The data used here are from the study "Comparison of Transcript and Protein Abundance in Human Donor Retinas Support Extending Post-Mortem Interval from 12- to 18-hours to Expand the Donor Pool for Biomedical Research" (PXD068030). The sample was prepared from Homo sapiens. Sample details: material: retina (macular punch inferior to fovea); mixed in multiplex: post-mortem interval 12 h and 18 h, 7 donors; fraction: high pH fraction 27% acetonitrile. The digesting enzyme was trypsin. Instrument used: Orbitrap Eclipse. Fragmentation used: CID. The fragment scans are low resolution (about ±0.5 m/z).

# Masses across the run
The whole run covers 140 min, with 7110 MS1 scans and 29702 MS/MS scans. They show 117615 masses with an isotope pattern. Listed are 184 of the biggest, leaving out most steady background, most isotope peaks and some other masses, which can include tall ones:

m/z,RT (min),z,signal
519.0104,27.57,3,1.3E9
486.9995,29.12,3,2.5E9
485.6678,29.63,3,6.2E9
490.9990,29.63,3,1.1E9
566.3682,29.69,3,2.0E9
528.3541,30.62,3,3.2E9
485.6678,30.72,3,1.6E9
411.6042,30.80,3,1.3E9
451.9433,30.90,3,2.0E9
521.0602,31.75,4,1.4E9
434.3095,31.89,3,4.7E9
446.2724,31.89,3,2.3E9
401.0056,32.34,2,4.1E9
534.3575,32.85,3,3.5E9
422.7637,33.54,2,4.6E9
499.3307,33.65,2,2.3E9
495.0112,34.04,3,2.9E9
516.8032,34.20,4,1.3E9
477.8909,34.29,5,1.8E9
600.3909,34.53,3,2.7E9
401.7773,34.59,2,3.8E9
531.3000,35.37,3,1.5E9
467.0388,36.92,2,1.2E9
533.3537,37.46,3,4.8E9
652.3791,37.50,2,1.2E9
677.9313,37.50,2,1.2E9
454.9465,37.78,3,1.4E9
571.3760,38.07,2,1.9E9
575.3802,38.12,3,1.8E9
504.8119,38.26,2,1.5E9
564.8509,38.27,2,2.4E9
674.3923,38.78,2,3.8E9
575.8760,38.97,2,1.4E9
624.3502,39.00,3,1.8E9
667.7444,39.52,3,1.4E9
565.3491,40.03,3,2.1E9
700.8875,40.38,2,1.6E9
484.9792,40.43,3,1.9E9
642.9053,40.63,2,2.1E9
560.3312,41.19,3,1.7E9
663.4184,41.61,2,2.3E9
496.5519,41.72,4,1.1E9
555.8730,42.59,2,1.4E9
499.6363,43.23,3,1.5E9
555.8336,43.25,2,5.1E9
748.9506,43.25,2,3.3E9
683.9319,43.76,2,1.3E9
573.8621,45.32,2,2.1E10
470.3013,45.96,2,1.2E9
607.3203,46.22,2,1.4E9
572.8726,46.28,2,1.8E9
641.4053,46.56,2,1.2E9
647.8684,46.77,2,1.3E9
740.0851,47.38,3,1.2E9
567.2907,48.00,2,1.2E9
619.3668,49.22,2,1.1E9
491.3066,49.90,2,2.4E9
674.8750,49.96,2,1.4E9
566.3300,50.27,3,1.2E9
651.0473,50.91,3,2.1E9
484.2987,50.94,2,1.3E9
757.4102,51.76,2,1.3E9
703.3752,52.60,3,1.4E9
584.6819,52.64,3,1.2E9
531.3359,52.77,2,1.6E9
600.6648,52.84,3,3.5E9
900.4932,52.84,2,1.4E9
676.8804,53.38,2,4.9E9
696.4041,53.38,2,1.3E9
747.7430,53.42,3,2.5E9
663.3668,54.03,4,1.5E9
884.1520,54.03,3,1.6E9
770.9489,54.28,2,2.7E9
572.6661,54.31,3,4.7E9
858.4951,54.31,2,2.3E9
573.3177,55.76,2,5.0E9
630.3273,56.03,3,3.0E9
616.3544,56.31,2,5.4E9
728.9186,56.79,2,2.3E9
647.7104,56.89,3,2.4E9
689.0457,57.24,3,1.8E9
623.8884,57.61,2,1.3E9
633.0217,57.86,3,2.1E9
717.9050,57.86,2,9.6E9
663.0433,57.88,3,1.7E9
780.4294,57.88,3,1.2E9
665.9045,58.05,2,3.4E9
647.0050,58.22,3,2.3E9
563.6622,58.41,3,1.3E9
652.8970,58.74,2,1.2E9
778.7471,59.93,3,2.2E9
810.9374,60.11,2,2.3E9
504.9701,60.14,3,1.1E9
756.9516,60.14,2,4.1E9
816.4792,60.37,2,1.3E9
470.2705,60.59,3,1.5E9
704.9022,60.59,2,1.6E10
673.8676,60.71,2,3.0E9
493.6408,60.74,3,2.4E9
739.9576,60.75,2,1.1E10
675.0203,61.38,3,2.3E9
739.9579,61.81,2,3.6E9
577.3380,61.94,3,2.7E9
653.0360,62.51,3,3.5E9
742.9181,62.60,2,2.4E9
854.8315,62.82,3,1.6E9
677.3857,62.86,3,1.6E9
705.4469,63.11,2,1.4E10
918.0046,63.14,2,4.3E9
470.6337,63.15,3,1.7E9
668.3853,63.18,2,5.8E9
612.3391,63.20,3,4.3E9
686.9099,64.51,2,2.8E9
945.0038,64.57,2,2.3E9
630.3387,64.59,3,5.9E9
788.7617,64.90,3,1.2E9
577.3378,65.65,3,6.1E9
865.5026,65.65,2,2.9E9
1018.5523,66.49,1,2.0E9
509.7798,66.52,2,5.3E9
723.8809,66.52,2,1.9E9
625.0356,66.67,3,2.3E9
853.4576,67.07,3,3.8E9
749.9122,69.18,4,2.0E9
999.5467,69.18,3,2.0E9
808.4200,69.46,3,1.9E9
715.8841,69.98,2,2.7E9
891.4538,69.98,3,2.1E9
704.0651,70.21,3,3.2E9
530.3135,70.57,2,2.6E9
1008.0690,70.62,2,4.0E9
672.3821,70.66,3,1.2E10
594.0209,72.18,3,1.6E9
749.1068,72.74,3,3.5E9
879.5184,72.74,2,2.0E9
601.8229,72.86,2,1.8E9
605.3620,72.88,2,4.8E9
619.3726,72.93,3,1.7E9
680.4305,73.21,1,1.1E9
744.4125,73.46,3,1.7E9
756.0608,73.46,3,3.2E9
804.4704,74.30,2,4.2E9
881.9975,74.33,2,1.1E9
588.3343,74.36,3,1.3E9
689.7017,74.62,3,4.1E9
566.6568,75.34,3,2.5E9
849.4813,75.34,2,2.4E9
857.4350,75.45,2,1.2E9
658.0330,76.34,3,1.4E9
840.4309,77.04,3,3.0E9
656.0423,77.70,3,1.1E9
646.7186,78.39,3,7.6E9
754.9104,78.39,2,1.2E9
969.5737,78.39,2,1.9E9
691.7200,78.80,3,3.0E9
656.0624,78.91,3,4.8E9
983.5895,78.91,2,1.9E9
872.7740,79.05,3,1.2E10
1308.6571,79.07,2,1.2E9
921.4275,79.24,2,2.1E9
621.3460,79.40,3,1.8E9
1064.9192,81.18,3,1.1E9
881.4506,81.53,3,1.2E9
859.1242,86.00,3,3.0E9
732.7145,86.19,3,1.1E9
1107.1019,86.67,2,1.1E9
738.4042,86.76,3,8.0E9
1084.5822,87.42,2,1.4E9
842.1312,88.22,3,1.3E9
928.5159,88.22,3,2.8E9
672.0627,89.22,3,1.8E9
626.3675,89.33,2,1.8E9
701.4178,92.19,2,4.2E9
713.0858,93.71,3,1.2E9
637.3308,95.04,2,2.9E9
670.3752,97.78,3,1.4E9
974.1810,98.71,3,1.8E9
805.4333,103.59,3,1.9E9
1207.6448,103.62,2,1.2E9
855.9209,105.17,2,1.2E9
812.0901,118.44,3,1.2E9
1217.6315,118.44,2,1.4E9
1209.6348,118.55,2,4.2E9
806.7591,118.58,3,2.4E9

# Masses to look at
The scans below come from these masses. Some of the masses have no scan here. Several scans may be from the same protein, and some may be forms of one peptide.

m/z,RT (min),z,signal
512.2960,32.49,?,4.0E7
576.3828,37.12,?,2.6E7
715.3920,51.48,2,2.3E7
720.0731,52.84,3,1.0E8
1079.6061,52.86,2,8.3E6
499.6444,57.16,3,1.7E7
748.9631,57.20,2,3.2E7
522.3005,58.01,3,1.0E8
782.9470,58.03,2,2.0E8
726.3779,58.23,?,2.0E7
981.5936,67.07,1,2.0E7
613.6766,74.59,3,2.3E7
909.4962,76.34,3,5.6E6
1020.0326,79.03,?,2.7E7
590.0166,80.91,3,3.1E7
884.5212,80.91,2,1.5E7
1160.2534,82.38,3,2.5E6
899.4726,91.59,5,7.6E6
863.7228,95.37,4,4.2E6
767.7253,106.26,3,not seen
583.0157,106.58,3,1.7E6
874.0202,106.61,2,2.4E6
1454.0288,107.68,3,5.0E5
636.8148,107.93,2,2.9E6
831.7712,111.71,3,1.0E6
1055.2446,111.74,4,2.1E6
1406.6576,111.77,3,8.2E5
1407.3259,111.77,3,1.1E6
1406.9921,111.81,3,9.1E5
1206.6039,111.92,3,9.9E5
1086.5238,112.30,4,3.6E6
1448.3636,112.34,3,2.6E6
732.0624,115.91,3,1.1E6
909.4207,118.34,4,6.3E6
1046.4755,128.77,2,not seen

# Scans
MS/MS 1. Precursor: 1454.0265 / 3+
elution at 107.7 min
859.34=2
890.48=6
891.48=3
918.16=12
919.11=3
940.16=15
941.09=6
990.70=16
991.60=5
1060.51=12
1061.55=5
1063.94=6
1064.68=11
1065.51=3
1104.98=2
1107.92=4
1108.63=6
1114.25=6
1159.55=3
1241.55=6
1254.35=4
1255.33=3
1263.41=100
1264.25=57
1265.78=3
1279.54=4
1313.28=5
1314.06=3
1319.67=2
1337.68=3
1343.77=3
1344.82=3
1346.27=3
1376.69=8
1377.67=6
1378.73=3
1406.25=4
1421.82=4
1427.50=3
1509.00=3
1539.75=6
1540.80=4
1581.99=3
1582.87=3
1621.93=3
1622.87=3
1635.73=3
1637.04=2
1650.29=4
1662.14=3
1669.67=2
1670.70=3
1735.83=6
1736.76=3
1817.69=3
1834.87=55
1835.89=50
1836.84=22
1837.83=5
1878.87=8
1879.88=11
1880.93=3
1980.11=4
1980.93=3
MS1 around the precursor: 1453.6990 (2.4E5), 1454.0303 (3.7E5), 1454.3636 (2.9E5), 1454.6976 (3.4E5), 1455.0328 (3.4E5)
Candidates, best first:
1. [+304.2071]-LFGGSSDLM[+15.9949]DYDNVPTTVFTPLEYGC[+57.0215]VGLSEEEAVAR selected as M+1 80%
2. [+304.2071]-LFGGSSDLM[+15.9949]DYDN[+0.9840]VPTTVFTPLEYGC[+57.0215]VGLSEEEAVAR 5%
Deamidation and a 13C precursor both add about 1 Da.
Fragment matches for the leading candidate: y8 at 890.48, y10 at 1060.51, y11 at 1159.55, y12 at 1319.67, y13 at 1376.69, y14 at 1539.75, y17 at 1878.87, y17++ at 940.16, y18 at 1980.11, y18++ at 990.70, y19++ at 1063.94, y23++ at 1263.41, b10 at 1343.77, b13 at 1735.83, b14 at 1834.87, b14++ at 918.16, b22++ at 1346.27, b27++ at 1650.29, y10 isotope at 1061.55, b10 isotope at 1344.82, y13 isotope at 1377.67, y14 isotope at 1540.80, b13 isotope at 1736.76, b14 isotope at 1835.89, y17 isotope at 1879.88, y18 isotope at 1980.93

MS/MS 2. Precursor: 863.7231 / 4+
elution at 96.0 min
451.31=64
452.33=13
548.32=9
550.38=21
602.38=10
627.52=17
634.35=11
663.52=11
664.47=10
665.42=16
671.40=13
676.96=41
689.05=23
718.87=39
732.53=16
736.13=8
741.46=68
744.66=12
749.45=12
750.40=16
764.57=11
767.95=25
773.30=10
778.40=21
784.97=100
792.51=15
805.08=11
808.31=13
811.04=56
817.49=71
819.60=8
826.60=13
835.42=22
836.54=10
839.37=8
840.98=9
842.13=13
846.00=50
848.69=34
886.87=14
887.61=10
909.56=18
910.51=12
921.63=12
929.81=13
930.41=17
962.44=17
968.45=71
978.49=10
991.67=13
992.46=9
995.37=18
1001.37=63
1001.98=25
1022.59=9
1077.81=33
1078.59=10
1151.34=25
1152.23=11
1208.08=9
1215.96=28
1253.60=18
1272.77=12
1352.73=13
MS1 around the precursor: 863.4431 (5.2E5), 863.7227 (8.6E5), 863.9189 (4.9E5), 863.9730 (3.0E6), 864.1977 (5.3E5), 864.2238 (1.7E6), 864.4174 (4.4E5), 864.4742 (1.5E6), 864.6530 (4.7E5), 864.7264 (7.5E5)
Candidates, best first:
1. [+304.2071]-LAIGVEGGFDLSEEK[+304.2071]FELDEDVK[+304.2071] 99%
Fragment matches: y1 at 451.31, y2 at 550.38, y3 at 665.42, y5 at 909.56, y6 at 1022.59, y11++ at 995.37, b3 at 602.38, b6 at 887.61, b11++ at 689.05, b12++ at 732.53, b15++ at 1077.81, b16++ at 1151.34, b17++ at 1215.96, y1 isotope at 452.33, y5 isotope at 910.51

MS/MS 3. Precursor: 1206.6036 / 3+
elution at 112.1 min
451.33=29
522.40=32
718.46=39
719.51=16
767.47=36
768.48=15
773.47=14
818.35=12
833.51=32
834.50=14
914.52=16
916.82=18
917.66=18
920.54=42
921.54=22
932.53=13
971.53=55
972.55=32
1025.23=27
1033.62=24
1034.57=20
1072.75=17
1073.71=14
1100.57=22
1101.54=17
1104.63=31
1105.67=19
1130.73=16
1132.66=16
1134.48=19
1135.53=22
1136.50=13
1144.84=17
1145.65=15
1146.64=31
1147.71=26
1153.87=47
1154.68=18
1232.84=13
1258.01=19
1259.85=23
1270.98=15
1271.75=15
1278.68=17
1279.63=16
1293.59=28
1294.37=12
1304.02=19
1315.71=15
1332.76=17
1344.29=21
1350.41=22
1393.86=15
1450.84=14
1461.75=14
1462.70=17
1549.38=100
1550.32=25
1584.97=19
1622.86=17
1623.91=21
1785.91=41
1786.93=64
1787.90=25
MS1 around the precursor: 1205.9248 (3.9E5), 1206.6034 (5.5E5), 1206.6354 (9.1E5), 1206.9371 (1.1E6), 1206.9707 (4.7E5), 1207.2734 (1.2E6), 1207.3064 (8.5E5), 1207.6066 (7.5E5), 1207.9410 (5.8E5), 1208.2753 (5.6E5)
Candidates, best first:
1. [+304.2071]-LDLN[+0.9840]GNTLGEEGC[+57.0215]EQLQEVLEGFNMAK[+304.2071] 75%
2. [+304.2071]-LDLNGN[+0.9840]TLGEEGC[+57.0215]EQLQEVLEGFNMAK[+304.2071] 5%
Same sequence; the site is what is uncertain.
Fragment matches for the leading candidate: y1 at 451.33, y2 at 522.40, y4 at 767.47, y5 at 914.52, y6 at 971.53, y7 at 1100.57, y20++ at 1293.59, b5 at 818.35, b6 at 932.53, b7 at 1033.62, b8 at 1146.64, b10 at 1332.76, b11 at 1461.75, b16++ at 1025.23, b18++ at 1153.87, b20++ at 1259.85, b10-NH3 at 1315.71, y4 isotope at 768.48, y6 isotope at 972.55, y7 isotope at 1101.54, b8 isotope at 1147.71

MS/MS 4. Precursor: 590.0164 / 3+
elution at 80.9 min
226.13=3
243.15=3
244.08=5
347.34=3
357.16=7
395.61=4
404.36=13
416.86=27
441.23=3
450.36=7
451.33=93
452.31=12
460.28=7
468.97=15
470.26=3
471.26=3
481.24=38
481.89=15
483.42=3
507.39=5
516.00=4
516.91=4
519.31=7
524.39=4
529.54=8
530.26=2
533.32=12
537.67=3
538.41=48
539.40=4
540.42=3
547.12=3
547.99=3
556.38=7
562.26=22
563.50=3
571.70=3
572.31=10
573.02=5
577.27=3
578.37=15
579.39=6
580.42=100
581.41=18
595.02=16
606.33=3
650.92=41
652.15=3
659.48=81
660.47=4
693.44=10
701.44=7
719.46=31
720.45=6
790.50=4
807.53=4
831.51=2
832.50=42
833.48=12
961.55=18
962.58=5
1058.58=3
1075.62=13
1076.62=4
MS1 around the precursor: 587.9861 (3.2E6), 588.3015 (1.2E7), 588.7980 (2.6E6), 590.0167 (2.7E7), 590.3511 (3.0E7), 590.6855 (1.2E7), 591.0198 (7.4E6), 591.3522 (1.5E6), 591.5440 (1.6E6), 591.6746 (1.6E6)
Candidates, best first:
1. [+304.2071]-VDSLLENLEK[+304.2071] 99%
Fragment matches: y1 at 451.33, y2 at 580.42, y3 at 693.44, y3++ at 347.34, y4 at 807.53, y5++ at 468.97, b2 at 519.31, b3 at 606.33, b4 at 719.46, b5 at 832.50, b5++ at 416.86, b6 at 961.55, b6++ at 481.24, b7 at 1075.62, b7++ at 538.41, b8++ at 595.02, b9++ at 659.48, y4-NH3 at 790.50, b4-H2O at 701.44, b7-NH3 at 1058.58, b7-H2O++ at 529.54, a3 at 578.37, b1 or y4++ at 404.36, y1 isotope at 452.31, y2 isotope at 581.41, b4 isotope at 720.45, b5 isotope at 833.48, b6 isotope at 962.58, b7 isotope at 1076.62

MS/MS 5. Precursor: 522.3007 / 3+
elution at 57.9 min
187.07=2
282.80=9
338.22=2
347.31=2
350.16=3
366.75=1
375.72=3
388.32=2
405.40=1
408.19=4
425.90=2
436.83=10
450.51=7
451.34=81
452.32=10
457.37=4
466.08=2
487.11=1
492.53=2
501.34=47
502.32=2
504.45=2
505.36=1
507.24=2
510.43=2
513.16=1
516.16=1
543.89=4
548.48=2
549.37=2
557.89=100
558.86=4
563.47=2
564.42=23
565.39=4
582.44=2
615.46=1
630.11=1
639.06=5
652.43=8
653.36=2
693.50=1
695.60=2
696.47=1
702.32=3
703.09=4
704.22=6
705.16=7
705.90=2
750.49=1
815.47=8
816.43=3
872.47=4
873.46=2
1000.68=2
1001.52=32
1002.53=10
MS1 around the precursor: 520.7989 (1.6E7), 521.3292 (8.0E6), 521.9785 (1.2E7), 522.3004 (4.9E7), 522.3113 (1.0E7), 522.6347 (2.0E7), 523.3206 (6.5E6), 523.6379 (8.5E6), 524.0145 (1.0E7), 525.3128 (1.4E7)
Candidates, best first:
1. [+304.2071]-FAEYGEIK[+304.2071] 99%
Fragment matches: y1 at 451.34, y2 at 564.42, y2++ at 282.80, y4 at 750.49, y4++ at 375.72, y5++ at 457.37, b3 at 652.43, b4 at 815.47, b4++ at 408.19, b5 at 872.47, b5++ at 436.83, b6 at 1001.52, b6++ at 501.34, y2 isotope at 565.39, b3 isotope at 653.36, b4 isotope at 816.43, b5 isotope at 873.46, b6 isotope at 1002.53

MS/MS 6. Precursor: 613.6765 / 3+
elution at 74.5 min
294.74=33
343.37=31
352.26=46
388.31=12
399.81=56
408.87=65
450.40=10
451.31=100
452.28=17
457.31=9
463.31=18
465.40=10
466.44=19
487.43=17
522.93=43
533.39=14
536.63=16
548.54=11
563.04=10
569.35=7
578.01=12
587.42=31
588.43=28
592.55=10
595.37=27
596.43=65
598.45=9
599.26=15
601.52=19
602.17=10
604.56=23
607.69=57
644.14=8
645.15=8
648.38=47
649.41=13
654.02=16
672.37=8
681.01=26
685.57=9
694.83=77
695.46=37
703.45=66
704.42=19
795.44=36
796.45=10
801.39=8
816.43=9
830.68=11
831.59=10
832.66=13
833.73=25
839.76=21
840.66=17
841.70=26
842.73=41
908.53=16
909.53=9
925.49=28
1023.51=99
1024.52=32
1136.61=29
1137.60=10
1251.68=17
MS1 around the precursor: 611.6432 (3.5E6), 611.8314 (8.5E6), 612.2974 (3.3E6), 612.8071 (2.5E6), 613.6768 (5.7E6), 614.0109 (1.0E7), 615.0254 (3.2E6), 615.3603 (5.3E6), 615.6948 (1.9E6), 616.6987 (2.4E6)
Candidates, best first:
1. [+304.2071]-LDDFLDLN[+0.9840]HK[+304.2071] 99%
Fragment matches: y1 at 451.31, y2 at 588.43, y2++ at 294.74, y3 at 703.45, y3++ at 352.26, y4 at 816.43, y4++ at 408.87, y5++ at 466.44, y6++ at 522.93, y7++ at 596.43, y8++ at 654.02, b2 at 533.39, b3 at 648.38, b4 at 795.44, b5 at 908.53, b6 at 1023.51, b7 at 1136.61, b8 at 1251.68, b9++ at 694.83, y5-H2O++ at 457.31, precursor-H2O+++ at 607.69, y1 isotope at 452.28, b3 isotope at 649.41, y3 isotope at 704.42, b4 isotope at 796.45, b5 isotope at 909.53, b6 isotope at 1024.52, b7 isotope at 1137.60

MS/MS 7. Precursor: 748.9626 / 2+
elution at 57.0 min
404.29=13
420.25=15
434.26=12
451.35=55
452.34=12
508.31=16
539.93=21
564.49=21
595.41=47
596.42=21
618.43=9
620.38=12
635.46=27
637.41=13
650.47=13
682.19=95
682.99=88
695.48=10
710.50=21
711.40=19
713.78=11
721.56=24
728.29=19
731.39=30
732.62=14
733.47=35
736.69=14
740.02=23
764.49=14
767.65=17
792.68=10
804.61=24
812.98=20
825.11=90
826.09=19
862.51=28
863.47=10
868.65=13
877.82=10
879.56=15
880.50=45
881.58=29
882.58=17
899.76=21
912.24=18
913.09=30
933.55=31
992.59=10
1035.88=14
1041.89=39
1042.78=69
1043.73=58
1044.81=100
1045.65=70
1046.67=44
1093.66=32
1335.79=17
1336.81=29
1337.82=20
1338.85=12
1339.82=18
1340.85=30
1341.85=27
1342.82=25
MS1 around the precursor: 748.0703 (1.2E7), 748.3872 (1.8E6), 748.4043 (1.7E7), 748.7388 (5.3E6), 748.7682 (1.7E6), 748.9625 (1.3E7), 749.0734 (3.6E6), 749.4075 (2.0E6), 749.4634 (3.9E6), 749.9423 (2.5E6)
Candidates, best first:
1. [+304.2071]-VTLDEAIK[+304.2071] 99%
Fragment matches: y1 at 451.35, y2 at 564.49, y3 at 635.46, y4 at 764.49, y5 at 879.56, y6 at 992.59, y7 at 1093.66, b1 at 404.29, b3 at 618.43, b4 at 733.47, b5 at 862.51, b6 at 933.55, precursor-H2O++ at 740.02, y1 isotope at 452.34, b5 isotope at 863.47

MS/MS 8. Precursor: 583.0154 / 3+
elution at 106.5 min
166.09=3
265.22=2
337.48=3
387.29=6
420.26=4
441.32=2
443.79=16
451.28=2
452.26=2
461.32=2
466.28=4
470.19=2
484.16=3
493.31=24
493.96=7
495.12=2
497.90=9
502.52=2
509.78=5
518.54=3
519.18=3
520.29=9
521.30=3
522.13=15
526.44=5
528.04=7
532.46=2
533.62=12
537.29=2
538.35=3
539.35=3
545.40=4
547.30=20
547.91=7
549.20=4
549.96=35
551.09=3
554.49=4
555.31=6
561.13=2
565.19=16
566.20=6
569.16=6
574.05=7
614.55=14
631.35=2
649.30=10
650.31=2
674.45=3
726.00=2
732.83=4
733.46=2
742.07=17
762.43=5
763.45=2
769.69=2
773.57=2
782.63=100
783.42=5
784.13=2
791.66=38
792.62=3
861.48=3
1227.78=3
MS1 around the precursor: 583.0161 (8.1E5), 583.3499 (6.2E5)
Candidates, best first:
1. [+304.2071]-AQAVVLVLEPGTVF 90%
Fragment matches: y1 at 166.09, y2 at 265.22, y5 at 520.29, y6 at 649.30, y7 at 762.43, y8 at 861.48, b4 at 674.45, b5 at 773.57, b6++ at 443.79, b7++ at 493.31, b8++ at 549.96, b9 at 1227.78, b9++ at 614.55, b12++ at 742.07, b13++ at 791.66, y6-H2O at 631.35, b13-H2O++ at 782.63, a3 at 547.30, y5 isotope at 521.30, y6 isotope at 650.31, y7 isotope at 763.45

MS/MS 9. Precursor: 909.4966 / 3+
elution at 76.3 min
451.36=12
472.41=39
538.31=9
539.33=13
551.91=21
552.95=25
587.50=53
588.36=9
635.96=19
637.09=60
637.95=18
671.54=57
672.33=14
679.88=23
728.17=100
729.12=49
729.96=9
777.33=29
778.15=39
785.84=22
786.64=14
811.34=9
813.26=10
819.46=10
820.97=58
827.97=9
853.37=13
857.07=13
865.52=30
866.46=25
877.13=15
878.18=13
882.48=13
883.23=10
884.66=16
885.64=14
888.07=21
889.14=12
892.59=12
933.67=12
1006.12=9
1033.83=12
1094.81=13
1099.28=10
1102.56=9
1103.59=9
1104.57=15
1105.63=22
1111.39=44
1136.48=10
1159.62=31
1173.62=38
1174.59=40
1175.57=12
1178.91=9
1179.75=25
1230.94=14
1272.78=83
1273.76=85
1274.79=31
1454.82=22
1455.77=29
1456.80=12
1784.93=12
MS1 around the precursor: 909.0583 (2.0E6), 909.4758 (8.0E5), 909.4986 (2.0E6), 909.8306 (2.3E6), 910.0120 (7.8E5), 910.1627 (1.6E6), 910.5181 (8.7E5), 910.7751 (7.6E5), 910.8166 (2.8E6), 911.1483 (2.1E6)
Candidates, best first:
1. [+304.2071]-MPDEPVEAPALPAPAAPMVSK[+304.2071] 99%
Fragment matches: y1 at 451.36, y2 at 538.31, y5 at 865.52, y8 at 1104.57, y8++ at 552.95, y10 at 1272.78, y10++ at 637.09, y14++ at 813.26, b7 at 1102.56, b7++ at 551.91, b8 at 1173.62, b8++ at 587.50, b9++ at 635.96, b10++ at 671.54, b11 at 1454.82, b11++ at 728.17, b4 or y13++ at 777.33

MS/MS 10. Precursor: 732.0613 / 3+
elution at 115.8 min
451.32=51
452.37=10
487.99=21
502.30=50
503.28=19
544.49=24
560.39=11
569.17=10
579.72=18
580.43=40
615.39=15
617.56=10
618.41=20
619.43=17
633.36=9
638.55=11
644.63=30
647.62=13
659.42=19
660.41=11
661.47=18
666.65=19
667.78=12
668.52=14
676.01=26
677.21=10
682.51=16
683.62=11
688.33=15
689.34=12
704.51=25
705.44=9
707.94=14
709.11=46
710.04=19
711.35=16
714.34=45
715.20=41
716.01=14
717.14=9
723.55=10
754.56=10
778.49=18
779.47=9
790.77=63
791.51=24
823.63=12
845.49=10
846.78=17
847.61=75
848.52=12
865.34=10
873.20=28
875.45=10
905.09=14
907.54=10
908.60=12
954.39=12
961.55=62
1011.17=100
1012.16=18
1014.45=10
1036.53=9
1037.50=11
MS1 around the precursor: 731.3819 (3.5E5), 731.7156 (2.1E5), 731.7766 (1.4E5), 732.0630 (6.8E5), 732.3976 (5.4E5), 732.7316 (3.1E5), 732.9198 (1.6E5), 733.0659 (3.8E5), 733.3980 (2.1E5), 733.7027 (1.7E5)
Candidates, best first:
1. [+304.2071]-SPAVWELAEEYLDIVR 90%
Fragment matches: y4 at 502.30, y5 at 615.39, y6 at 778.49, y7 at 907.54, y8 at 1036.53, b3 at 560.39, b4 at 659.42, b5 at 845.49, b9++ at 644.63, b10++ at 709.11, b11++ at 790.77, y4 isotope at 503.28, b4 isotope at 660.41, y6 isotope at 779.47

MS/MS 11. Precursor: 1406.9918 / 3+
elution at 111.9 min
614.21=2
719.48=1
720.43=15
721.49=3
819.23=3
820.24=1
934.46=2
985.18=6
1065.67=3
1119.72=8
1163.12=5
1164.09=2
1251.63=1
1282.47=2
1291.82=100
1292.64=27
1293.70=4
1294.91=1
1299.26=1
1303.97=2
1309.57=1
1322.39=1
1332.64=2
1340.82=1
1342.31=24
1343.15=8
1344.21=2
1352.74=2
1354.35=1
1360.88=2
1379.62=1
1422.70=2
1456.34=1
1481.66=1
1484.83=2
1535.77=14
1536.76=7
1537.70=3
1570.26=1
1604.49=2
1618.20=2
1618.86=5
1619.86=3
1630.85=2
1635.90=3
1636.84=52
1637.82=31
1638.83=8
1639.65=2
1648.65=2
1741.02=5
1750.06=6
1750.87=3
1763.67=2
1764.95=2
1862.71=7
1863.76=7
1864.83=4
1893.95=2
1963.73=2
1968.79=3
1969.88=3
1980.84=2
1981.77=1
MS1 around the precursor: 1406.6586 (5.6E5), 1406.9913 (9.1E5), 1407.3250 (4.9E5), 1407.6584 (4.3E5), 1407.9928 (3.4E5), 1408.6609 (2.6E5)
Candidates, best first:
1. [+304.2071]-TNPSMMIDDLLTPC[+57.0215]SPGDPGAMEMTWMDVPGDK[+304.2071] selected as M+1 90%
Fragment matches: y4 at 720.43, y6 at 934.46, y7 at 1065.67, y15 at 1968.79, y15++ at 985.18, y18++ at 1119.72, y19++ at 1163.12, y21++ at 1291.82, y22++ at 1342.31, b9 at 1309.57, b10 at 1422.70, b11 at 1535.77, b12 at 1636.84, b14 at 1893.95, b29++ at 1750.06, y21-H2O++ at 1282.47, b12-H2O at 1618.86, y4 isotope at 721.49, b11 isotope at 1536.76, b12 isotope at 1637.82, y15 isotope at 1969.88

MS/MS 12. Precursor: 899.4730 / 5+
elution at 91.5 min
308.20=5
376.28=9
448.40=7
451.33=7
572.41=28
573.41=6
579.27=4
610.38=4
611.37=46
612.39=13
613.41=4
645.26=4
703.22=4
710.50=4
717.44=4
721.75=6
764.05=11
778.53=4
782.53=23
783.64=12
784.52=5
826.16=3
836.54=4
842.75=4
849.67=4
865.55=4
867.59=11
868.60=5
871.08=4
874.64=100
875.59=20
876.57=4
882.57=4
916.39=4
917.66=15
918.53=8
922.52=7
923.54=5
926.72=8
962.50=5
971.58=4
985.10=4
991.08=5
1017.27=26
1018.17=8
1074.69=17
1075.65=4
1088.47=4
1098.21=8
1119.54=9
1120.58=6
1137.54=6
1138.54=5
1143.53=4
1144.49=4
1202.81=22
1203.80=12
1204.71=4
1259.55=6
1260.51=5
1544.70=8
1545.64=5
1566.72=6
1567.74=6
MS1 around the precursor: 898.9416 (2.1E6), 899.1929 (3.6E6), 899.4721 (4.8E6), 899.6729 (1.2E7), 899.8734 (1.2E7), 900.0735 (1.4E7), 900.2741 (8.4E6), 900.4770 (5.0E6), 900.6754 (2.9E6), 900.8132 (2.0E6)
Candidates, best first:
1. [+304.2071]-APVPLLPPLPPPPPEPESSEDPTSPPEPQDLSSSVC[+57.0215]K[+304.2071] 90%
Fragment matches: y1 at 451.33, y2 at 611.37, y3 at 710.50, y6 at 971.58, y13++ at 874.64, y16++ at 1017.27, y17++ at 1074.69, b1 at 376.28, b3 at 572.41, b5 at 782.53, b9 at 1202.81, a6 at 867.59, b3 isotope at 573.41, y2 isotope at 612.39, b5 isotope at 783.64, b9 isotope at 1203.80

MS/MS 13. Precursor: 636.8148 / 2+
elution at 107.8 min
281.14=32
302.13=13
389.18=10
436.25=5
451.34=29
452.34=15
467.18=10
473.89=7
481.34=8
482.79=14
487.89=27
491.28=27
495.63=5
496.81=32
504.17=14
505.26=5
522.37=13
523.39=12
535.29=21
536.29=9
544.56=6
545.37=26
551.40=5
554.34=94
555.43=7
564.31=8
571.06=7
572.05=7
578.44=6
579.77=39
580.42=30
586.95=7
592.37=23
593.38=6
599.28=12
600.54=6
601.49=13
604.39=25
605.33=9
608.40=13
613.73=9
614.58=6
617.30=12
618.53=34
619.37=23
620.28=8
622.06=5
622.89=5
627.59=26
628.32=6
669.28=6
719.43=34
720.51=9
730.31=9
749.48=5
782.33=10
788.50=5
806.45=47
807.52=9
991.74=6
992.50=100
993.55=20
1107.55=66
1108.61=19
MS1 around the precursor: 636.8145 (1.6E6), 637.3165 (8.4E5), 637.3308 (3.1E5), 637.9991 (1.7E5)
Candidates, best first:
1. [+304.2071]-WLDSWDF 99%
Fragment matches: y2 at 281.14, y3 at 467.18, y4 at 554.34, y5 at 669.28, y6 at 782.33, b1 at 491.28, b2 at 604.39, b3 at 719.43, b4 at 806.45, b5 at 992.50, b6 at 1107.55, b4-H2O at 788.50, y4 isotope at 555.43, b2 isotope at 605.33, b3 isotope at 720.51, b4 isotope at 807.52, b5 isotope at 993.55, b6 isotope at 1108.61

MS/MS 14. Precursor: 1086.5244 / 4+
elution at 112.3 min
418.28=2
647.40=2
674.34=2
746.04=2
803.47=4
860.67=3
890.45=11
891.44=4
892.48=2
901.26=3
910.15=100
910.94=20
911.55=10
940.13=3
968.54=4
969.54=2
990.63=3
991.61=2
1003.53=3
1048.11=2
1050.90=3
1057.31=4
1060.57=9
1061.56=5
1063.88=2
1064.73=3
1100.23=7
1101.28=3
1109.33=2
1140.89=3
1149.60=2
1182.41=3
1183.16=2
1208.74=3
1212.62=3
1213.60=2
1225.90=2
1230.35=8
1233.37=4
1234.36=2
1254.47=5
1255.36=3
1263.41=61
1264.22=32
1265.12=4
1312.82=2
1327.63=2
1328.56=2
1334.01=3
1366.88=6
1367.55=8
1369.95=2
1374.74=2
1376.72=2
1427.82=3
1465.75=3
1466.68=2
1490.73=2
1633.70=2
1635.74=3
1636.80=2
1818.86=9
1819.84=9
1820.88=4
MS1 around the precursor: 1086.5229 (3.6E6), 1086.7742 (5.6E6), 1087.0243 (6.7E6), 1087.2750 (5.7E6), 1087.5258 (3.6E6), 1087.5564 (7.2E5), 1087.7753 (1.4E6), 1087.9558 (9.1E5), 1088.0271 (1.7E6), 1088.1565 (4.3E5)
Candidates, best first:
1. [+304.2071]-LFGGSSDLMDYDNVPTTVFTPLEYGC[+57.0215]VGLSEEEAVAR 99%
Fragment matches: y6 at 674.34, y7 at 803.47, y8 at 890.45, y9 at 1003.53, y10 at 1060.57, y13 at 1376.72, y17++ at 940.13, y18++ at 990.63, y23++ at 1263.41, y24++ at 1312.82, y25++ at 1369.95, b1 at 418.28, b7 at 968.54, b9 at 1212.62, b10 at 1327.63, b11 at 1490.73, b14 at 1818.86, b14++ at 910.15, b20++ at 1233.37, b18-H2O++ at 1100.23, b7 isotope at 969.54, y10 isotope at 1061.56, b9 isotope at 1213.60, b14 isotope at 1819.84

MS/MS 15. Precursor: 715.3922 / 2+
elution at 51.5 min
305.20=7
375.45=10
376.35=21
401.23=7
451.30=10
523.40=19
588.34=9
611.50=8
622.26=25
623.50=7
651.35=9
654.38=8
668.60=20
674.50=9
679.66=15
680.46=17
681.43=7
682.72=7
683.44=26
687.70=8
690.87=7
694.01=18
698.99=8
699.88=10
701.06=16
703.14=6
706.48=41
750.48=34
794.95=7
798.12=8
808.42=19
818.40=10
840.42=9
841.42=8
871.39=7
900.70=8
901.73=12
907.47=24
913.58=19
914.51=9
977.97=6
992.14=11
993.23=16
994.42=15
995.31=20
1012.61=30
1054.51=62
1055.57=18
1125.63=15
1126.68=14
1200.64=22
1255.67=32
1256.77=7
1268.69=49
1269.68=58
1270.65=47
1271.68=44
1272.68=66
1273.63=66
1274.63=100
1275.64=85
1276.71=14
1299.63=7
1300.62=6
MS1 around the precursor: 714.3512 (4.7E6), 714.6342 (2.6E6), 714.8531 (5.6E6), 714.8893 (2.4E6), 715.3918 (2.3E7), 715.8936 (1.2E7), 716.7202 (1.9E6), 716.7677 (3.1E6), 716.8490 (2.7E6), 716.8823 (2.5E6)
Candidates, best first:
1. [+304.2071]-AFVQYVNER 99%
Fragment matches: y5 at 680.46, y6 at 808.42, y7 at 907.47, y8 at 1054.51, b1 at 376.35, b2 at 523.40, b4 at 750.48, b5 at 913.58, b6 at 1012.61, b7 at 1126.68, b8 at 1255.67, y3-NH3 at 401.23, precursor-H2O++ at 706.48, y5 isotope at 681.43, b5 isotope at 914.51, y8 isotope at 1055.57, b8 isotope at 1256.77

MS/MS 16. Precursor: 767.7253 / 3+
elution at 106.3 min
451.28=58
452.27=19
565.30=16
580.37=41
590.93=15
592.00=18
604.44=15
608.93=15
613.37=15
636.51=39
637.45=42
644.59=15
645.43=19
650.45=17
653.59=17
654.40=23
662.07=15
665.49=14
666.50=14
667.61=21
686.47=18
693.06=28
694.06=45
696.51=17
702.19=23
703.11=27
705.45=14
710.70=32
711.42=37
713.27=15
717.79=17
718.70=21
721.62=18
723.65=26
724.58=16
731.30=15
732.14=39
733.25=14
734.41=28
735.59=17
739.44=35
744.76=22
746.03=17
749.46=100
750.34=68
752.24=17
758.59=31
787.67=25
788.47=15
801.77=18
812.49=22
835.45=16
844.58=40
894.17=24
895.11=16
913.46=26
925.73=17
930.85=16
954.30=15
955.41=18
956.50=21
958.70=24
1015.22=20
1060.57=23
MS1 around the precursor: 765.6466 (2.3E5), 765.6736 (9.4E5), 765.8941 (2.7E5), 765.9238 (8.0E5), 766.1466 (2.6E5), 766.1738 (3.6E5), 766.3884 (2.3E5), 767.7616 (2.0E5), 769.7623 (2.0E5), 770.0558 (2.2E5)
Candidates, best first: no peptide assigned

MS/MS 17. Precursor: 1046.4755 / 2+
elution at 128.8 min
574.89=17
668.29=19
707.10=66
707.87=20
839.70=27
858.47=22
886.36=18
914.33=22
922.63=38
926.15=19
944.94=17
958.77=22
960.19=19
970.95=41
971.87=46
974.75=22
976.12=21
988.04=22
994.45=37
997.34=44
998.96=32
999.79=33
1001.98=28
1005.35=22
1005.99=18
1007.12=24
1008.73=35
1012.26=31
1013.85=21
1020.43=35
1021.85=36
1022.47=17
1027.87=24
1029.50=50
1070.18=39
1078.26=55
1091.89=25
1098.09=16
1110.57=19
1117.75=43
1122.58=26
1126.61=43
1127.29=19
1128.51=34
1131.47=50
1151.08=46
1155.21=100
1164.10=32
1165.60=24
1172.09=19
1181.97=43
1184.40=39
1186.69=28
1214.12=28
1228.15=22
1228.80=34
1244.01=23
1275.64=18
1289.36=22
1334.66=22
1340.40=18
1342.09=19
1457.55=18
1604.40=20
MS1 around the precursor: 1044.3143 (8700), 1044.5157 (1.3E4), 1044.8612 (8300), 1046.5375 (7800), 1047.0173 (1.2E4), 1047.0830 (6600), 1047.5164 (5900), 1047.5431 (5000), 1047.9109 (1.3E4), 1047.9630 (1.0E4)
Candidates, best first: unassigned

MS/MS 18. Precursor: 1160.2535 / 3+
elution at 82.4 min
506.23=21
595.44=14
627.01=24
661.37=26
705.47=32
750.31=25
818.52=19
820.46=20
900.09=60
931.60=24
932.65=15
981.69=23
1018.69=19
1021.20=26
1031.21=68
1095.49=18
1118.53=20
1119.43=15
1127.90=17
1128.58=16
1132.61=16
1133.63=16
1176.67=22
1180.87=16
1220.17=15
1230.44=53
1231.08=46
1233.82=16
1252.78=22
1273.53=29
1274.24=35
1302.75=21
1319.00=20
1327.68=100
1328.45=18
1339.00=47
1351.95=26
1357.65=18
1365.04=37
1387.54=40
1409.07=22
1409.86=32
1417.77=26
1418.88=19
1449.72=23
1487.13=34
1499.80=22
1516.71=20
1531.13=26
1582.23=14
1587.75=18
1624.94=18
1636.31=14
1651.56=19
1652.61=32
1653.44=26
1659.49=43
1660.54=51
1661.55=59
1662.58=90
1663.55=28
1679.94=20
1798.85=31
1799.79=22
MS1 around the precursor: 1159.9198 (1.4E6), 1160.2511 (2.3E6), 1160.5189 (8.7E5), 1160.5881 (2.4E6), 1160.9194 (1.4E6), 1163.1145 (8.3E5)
Candidates, best first:
1. [+304.2071]-ITADLLSNGIDVYPQK[+304.2071]EFDEDSEDR selected as M+1 60%
2. [+304.2071]-ITADLLSNGIDVYPQ[+0.9840]K[+304.2071]EFDEDSEDR 20%
3. [+304.2071]-ITADLLSN[+0.9840]GIDVYPQK[+304.2071]EFDEDSEDR 5%
Fragment matches for the leading candidate: y4 at 506.23, y6 at 750.31, y12 at 1798.85, y12++ at 900.09, y13++ at 981.69, y14++ at 1031.21, y18++ at 1230.44, y19++ at 1274.24, y21++ at 1387.54, y24++ at 1531.13, y24+++ at 1021.20, b4 at 705.47, b5 at 818.52, b6 at 931.60, b7 at 1018.69, b8 at 1132.61, b10 at 1302.75, b11 at 1417.77, b12 at 1516.71, b13 at 1679.94, b17++ at 1233.82, b19++ at 1365.04, b21++ at 1487.13, b24++ at 1652.61, b6 isotope at 932.65, b11 isotope at 1418.88, y12 isotope at 1799.79

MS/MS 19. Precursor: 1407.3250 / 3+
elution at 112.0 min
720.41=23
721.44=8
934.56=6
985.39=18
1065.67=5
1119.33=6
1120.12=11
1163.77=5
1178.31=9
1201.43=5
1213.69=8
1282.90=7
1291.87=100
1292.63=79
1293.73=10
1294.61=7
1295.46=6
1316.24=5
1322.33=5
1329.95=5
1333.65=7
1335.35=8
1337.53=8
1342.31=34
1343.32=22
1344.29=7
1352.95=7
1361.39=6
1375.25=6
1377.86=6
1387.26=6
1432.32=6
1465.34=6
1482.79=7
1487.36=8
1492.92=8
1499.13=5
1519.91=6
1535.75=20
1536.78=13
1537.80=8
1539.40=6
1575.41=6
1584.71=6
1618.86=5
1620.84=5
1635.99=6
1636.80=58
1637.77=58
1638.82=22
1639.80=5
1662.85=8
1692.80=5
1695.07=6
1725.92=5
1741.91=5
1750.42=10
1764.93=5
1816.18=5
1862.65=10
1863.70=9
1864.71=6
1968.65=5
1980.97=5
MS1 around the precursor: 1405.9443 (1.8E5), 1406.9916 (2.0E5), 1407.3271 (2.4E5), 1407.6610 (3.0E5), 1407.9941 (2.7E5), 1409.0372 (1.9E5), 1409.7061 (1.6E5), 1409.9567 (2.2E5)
Candidates, best first:
1. [+304.2071]-TNPSMMIDDLLTPC[+57.0215]SPGDPGAMEMTWMDVPGDK[+304.2071] selected as M+2 90%
Fragment matches: y4 at 720.41, y6 at 934.56, y7 at 1065.67, y15++ at 985.39, y21++ at 1291.87, y22++ at 1342.31, b11 at 1535.75, b12 at 1636.80, b15 at 1980.97, y12-H2O at 1725.92, b12-H2O at 1618.86, y4 isotope at 721.44, b11 isotope at 1536.78, b12 isotope at 1637.77

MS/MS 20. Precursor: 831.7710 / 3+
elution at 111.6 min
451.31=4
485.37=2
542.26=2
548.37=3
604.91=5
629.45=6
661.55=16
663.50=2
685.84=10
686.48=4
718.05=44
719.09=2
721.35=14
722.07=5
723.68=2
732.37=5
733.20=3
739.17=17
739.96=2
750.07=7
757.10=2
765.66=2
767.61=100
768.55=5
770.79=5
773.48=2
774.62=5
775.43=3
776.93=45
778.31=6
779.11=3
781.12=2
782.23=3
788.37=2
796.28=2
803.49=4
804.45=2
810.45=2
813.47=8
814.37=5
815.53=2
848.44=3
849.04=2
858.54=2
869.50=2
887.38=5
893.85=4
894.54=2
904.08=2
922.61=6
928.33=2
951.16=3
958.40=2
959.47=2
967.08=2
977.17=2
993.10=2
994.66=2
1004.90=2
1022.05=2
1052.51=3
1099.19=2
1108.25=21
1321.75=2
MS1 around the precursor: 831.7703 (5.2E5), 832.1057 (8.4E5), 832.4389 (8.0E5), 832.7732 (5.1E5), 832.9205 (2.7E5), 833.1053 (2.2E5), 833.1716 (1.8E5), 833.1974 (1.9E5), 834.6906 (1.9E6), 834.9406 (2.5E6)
Candidates, best first:
1. [+304.2071]-DGSVPLAAEILAGGC[+57.0215]AGGSQVIF 60%
Fragment matches: y11 at 1052.51, b4 at 663.50, b11++ at 685.84, b12++ at 721.35, b13++ at 750.07, b17++ at 922.61, b18++ at 951.16, b21++ at 1108.25

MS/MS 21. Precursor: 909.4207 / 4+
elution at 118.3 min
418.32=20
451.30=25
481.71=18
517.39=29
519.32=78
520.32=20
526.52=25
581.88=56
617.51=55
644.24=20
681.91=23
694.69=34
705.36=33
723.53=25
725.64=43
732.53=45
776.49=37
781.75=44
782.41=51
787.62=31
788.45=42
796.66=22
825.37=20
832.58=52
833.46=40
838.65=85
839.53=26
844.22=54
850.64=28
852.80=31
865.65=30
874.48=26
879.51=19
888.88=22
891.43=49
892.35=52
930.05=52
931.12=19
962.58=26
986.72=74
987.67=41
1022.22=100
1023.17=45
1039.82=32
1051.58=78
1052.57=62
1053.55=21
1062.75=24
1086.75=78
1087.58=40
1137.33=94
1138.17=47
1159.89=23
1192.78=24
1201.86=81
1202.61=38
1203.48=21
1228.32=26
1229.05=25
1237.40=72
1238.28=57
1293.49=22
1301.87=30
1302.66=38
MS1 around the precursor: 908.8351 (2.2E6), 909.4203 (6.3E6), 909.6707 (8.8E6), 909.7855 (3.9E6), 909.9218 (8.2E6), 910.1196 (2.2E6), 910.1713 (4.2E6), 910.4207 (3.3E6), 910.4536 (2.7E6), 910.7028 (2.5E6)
Candidates, best first:
1. [+304.2071]-LTPGC[+57.0215]EAEAETEAIC[+57.0215]FFVQQFTDMEHNR 99%
Fragment matches: y14++ at 930.05, y15++ at 986.72, y16++ at 1022.22, y17++ at 1086.75, y18++ at 1137.33, y19++ at 1201.86, y20++ at 1237.40, y20+++ at 825.37, y21++ at 1301.87, y26+++ at 1039.82, b1 at 418.32, b2 at 519.32, b6 at 962.58, b7++ at 517.39, b14++ at 888.88, y16+++ or b10++ at 681.91, b2 isotope at 520.32

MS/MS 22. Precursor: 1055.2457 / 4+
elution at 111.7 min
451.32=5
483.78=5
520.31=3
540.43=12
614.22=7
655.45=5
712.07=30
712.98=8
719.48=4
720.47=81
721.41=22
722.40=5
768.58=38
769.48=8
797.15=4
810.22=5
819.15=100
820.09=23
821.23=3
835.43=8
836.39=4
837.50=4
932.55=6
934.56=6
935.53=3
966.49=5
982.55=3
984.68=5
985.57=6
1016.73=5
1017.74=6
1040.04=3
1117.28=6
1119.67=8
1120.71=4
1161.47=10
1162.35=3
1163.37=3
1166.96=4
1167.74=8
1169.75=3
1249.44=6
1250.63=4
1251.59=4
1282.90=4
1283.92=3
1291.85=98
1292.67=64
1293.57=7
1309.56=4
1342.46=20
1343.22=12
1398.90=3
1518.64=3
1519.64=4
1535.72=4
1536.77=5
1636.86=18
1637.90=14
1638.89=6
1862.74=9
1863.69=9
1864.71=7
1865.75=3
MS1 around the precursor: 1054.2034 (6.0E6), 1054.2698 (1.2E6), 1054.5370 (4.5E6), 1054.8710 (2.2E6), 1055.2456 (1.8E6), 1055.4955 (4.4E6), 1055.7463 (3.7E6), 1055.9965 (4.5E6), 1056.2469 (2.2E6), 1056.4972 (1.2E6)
Candidates, best first:
1. [+304.2071]-TNPSMMIDDLLTPC[+57.0215]SPGDPGAMEMTWMDVPGDK[+304.2071] 90%
Fragment matches: y1 at 451.32, y4 at 720.47, y6 at 934.56, y8 at 1251.59, y18++ at 1119.67, y21++ at 1291.85, y22++ at 1342.46, y23++ at 1398.90, b2 at 520.31, b5 at 835.43, b6 at 966.49, b7++ at 540.43, b9 at 1309.56, b10++ at 712.07, b11 at 1535.72, b11++ at 768.58, b12 at 1636.86, b12++ or y5 at 819.15, y4 isotope at 721.41, b5 isotope at 836.39, y6 isotope at 935.53, b12 isotope at 1637.90

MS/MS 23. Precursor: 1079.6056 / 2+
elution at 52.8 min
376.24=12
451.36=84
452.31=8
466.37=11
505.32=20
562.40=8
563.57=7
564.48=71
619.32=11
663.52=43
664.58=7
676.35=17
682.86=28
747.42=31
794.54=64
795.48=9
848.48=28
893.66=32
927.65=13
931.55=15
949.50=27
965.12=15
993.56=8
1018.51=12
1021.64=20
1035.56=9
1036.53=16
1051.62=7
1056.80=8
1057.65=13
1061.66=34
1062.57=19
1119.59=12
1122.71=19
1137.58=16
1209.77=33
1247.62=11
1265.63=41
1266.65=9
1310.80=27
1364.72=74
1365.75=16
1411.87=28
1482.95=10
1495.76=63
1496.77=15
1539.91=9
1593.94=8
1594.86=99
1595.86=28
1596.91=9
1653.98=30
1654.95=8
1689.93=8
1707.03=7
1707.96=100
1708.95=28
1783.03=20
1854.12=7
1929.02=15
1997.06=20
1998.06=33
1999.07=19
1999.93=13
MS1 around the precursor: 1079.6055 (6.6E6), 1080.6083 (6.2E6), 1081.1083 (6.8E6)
Candidates, best first:
1. [+304.2071]-AEGGGATTSTQVMVIK[+304.2071] 99%
Fragment matches: y1 at 451.36, y2 at 564.48, y3 at 663.52, y4 at 794.54, y5 at 893.66, y6 at 1021.64, y7 at 1122.71, y8 at 1209.77, y9 at 1310.80, y10 at 1411.87, y11 at 1482.95, y12 at 1539.91, y13 at 1596.91, y14 at 1653.98, y15 at 1783.03, b1 at 376.24, b2 at 505.32, b3 at 562.40, b4 at 619.32, b5 at 676.35, b6 at 747.42, b7 at 848.48, b8 at 949.50, b9 at 1036.53, b10 at 1137.58, b11 at 1265.63, b12 at 1364.72, b13 at 1495.76, b14 at 1594.86, b15 at 1707.96, b8-H2O at 931.55, b9-H2O at 1018.51, b10-H2O at 1119.59, b11-H2O at 1247.62, b15-H2O at 1689.93, y1 isotope at 452.31, y3 isotope at 664.58, y4 isotope at 795.48, b11 isotope at 1266.65, b12 isotope at 1365.75, b13 isotope at 1496.77, b14 isotope at 1595.86, y14 isotope at 1654.95, b15 isotope at 1708.95

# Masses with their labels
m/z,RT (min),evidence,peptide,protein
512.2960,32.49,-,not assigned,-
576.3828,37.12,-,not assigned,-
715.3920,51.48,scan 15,[+304.2071]-AFVQYVNER,HNRNPC
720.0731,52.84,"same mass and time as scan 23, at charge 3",[+304.2071]-AEGGGATTSTQVMVIK[+304.2071],MECP2
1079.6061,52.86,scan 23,[+304.2071]-AEGGGATTSTQVMVIK[+304.2071],MECP2
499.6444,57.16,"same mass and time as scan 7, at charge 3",[+304.2071]-VTLDEAIK[+304.2071],ATP6V1D
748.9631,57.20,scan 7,[+304.2071]-VTLDEAIK[+304.2071],ATP6V1D
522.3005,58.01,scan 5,[+304.2071]-FAEYGEIK[+304.2071],RBM8A
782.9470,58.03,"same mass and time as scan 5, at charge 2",[+304.2071]-FAEYGEIK[+304.2071],RBM8A
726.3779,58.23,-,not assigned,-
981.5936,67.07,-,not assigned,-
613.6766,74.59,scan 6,[+304.2071]-LDDFLDLN[+0.9840]HK[+304.2071],UBLCP1
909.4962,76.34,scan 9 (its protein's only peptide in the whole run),[+304.2071]-MPDEPVEAPALPAPAAPMVSK[+304.2071],BRD3 (rests on one peptide)
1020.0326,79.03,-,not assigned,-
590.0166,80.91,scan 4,[+304.2071]-VDSLLENLEK[+304.2071],HNRNPC (or a close relative)
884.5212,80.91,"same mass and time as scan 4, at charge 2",[+304.2071]-VDSLLENLEK[+304.2071],HNRNPC (or a close relative)
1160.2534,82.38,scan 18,[+304.2071]-ITADLLSNGIDVYPQK[+304.2071]EFDEDSEDR selected as M+1 (modification uncertain),SEPTIN9
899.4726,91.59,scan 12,[+304.2071]-APVPLLPPLPPPPPEPESSEDPTSPPEPQDLSSSVC[+57.0215]K[+304.2071],MECP2
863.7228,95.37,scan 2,[+304.2071]-LAIGVEGGFDLSEEK[+304.2071]FELDEDVK[+304.2071],USP5
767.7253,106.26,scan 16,not assigned,-
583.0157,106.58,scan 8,[+304.2071]-AQAVVLVLEPGTVF,BSG
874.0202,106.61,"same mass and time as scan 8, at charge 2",[+304.2071]-AQAVVLVLEPGTVF,BSG
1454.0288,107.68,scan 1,[+304.2071]-LFGGSSDLM[+15.9949]DYDNVPTTVFTPLEYGC[+57.0215]VGLSEEEAVAR selected as M+1 (uncertain),TXNRD2
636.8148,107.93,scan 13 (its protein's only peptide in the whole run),[+304.2071]-WLDSWDF,POMT2 (rests on one peptide)
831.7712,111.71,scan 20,[+304.2071]-DGSVPLAAEILAGGC[+57.0215]AGGSQVIF (uncertain),"SLC25A13, if the peptide is right"
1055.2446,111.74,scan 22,[+304.2071]-TNPSMMIDDLLTPC[+57.0215]SPGDPGAMEMTWMDVPGDK[+304.2071],VPS4A
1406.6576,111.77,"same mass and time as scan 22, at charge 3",[+304.2071]-TNPSMMIDDLLTPC[+57.0215]SPGDPGAMEMTWMDVPGDK[+304.2071],VPS4A
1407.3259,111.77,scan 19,[+304.2071]-TNPSMMIDDLLTPC[+57.0215]SPGDPGAMEMTWMDVPGDK[+304.2071] selected as M+2,VPS4A
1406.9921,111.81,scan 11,[+304.2071]-TNPSMMIDDLLTPC[+57.0215]SPGDPGAMEMTWMDVPGDK[+304.2071] selected as M+1,VPS4A
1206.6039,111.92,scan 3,[+304.2071]-LDLN[+0.9840]GNTLGEEGC[+57.0215]EQLQEVLEGFNMAK[+304.2071] (site uncertain),RANGAP1
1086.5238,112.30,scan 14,[+304.2071]-LFGGSSDLMDYDNVPTTVFTPLEYGC[+57.0215]VGLSEEEAVAR,TXNRD2
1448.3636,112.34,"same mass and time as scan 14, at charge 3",[+304.2071]-LFGGSSDLMDYDNVPTTVFTPLEYGC[+57.0215]VGLSEEEAVAR,TXNRD2
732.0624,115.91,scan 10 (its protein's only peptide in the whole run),[+304.2071]-SPAVWELAEEYLDIVR,DUS1L (rests on one peptide)
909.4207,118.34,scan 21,[+304.2071]-LTPGC[+57.0215]EAEAETEAIC[+57.0215]FFVQQFTDMEHNR,FASN
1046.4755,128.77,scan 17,not assigned,-

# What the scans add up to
- Scans 4 and 15: 2 peptides of Heterogeneous nuclear ribonucleoproteins C1/C2 (HNRNPC, P07910). These scans cover residues 53-61 and 207-216 of its 306 residues. 1 of the peptides could also come from a close relative.
- Scans 12 and 23: 2 peptides of Methyl-CpG-binding protein 2 (MECP2, P51608). These scans cover residues 234-249 and 378-414 of its 486 residues.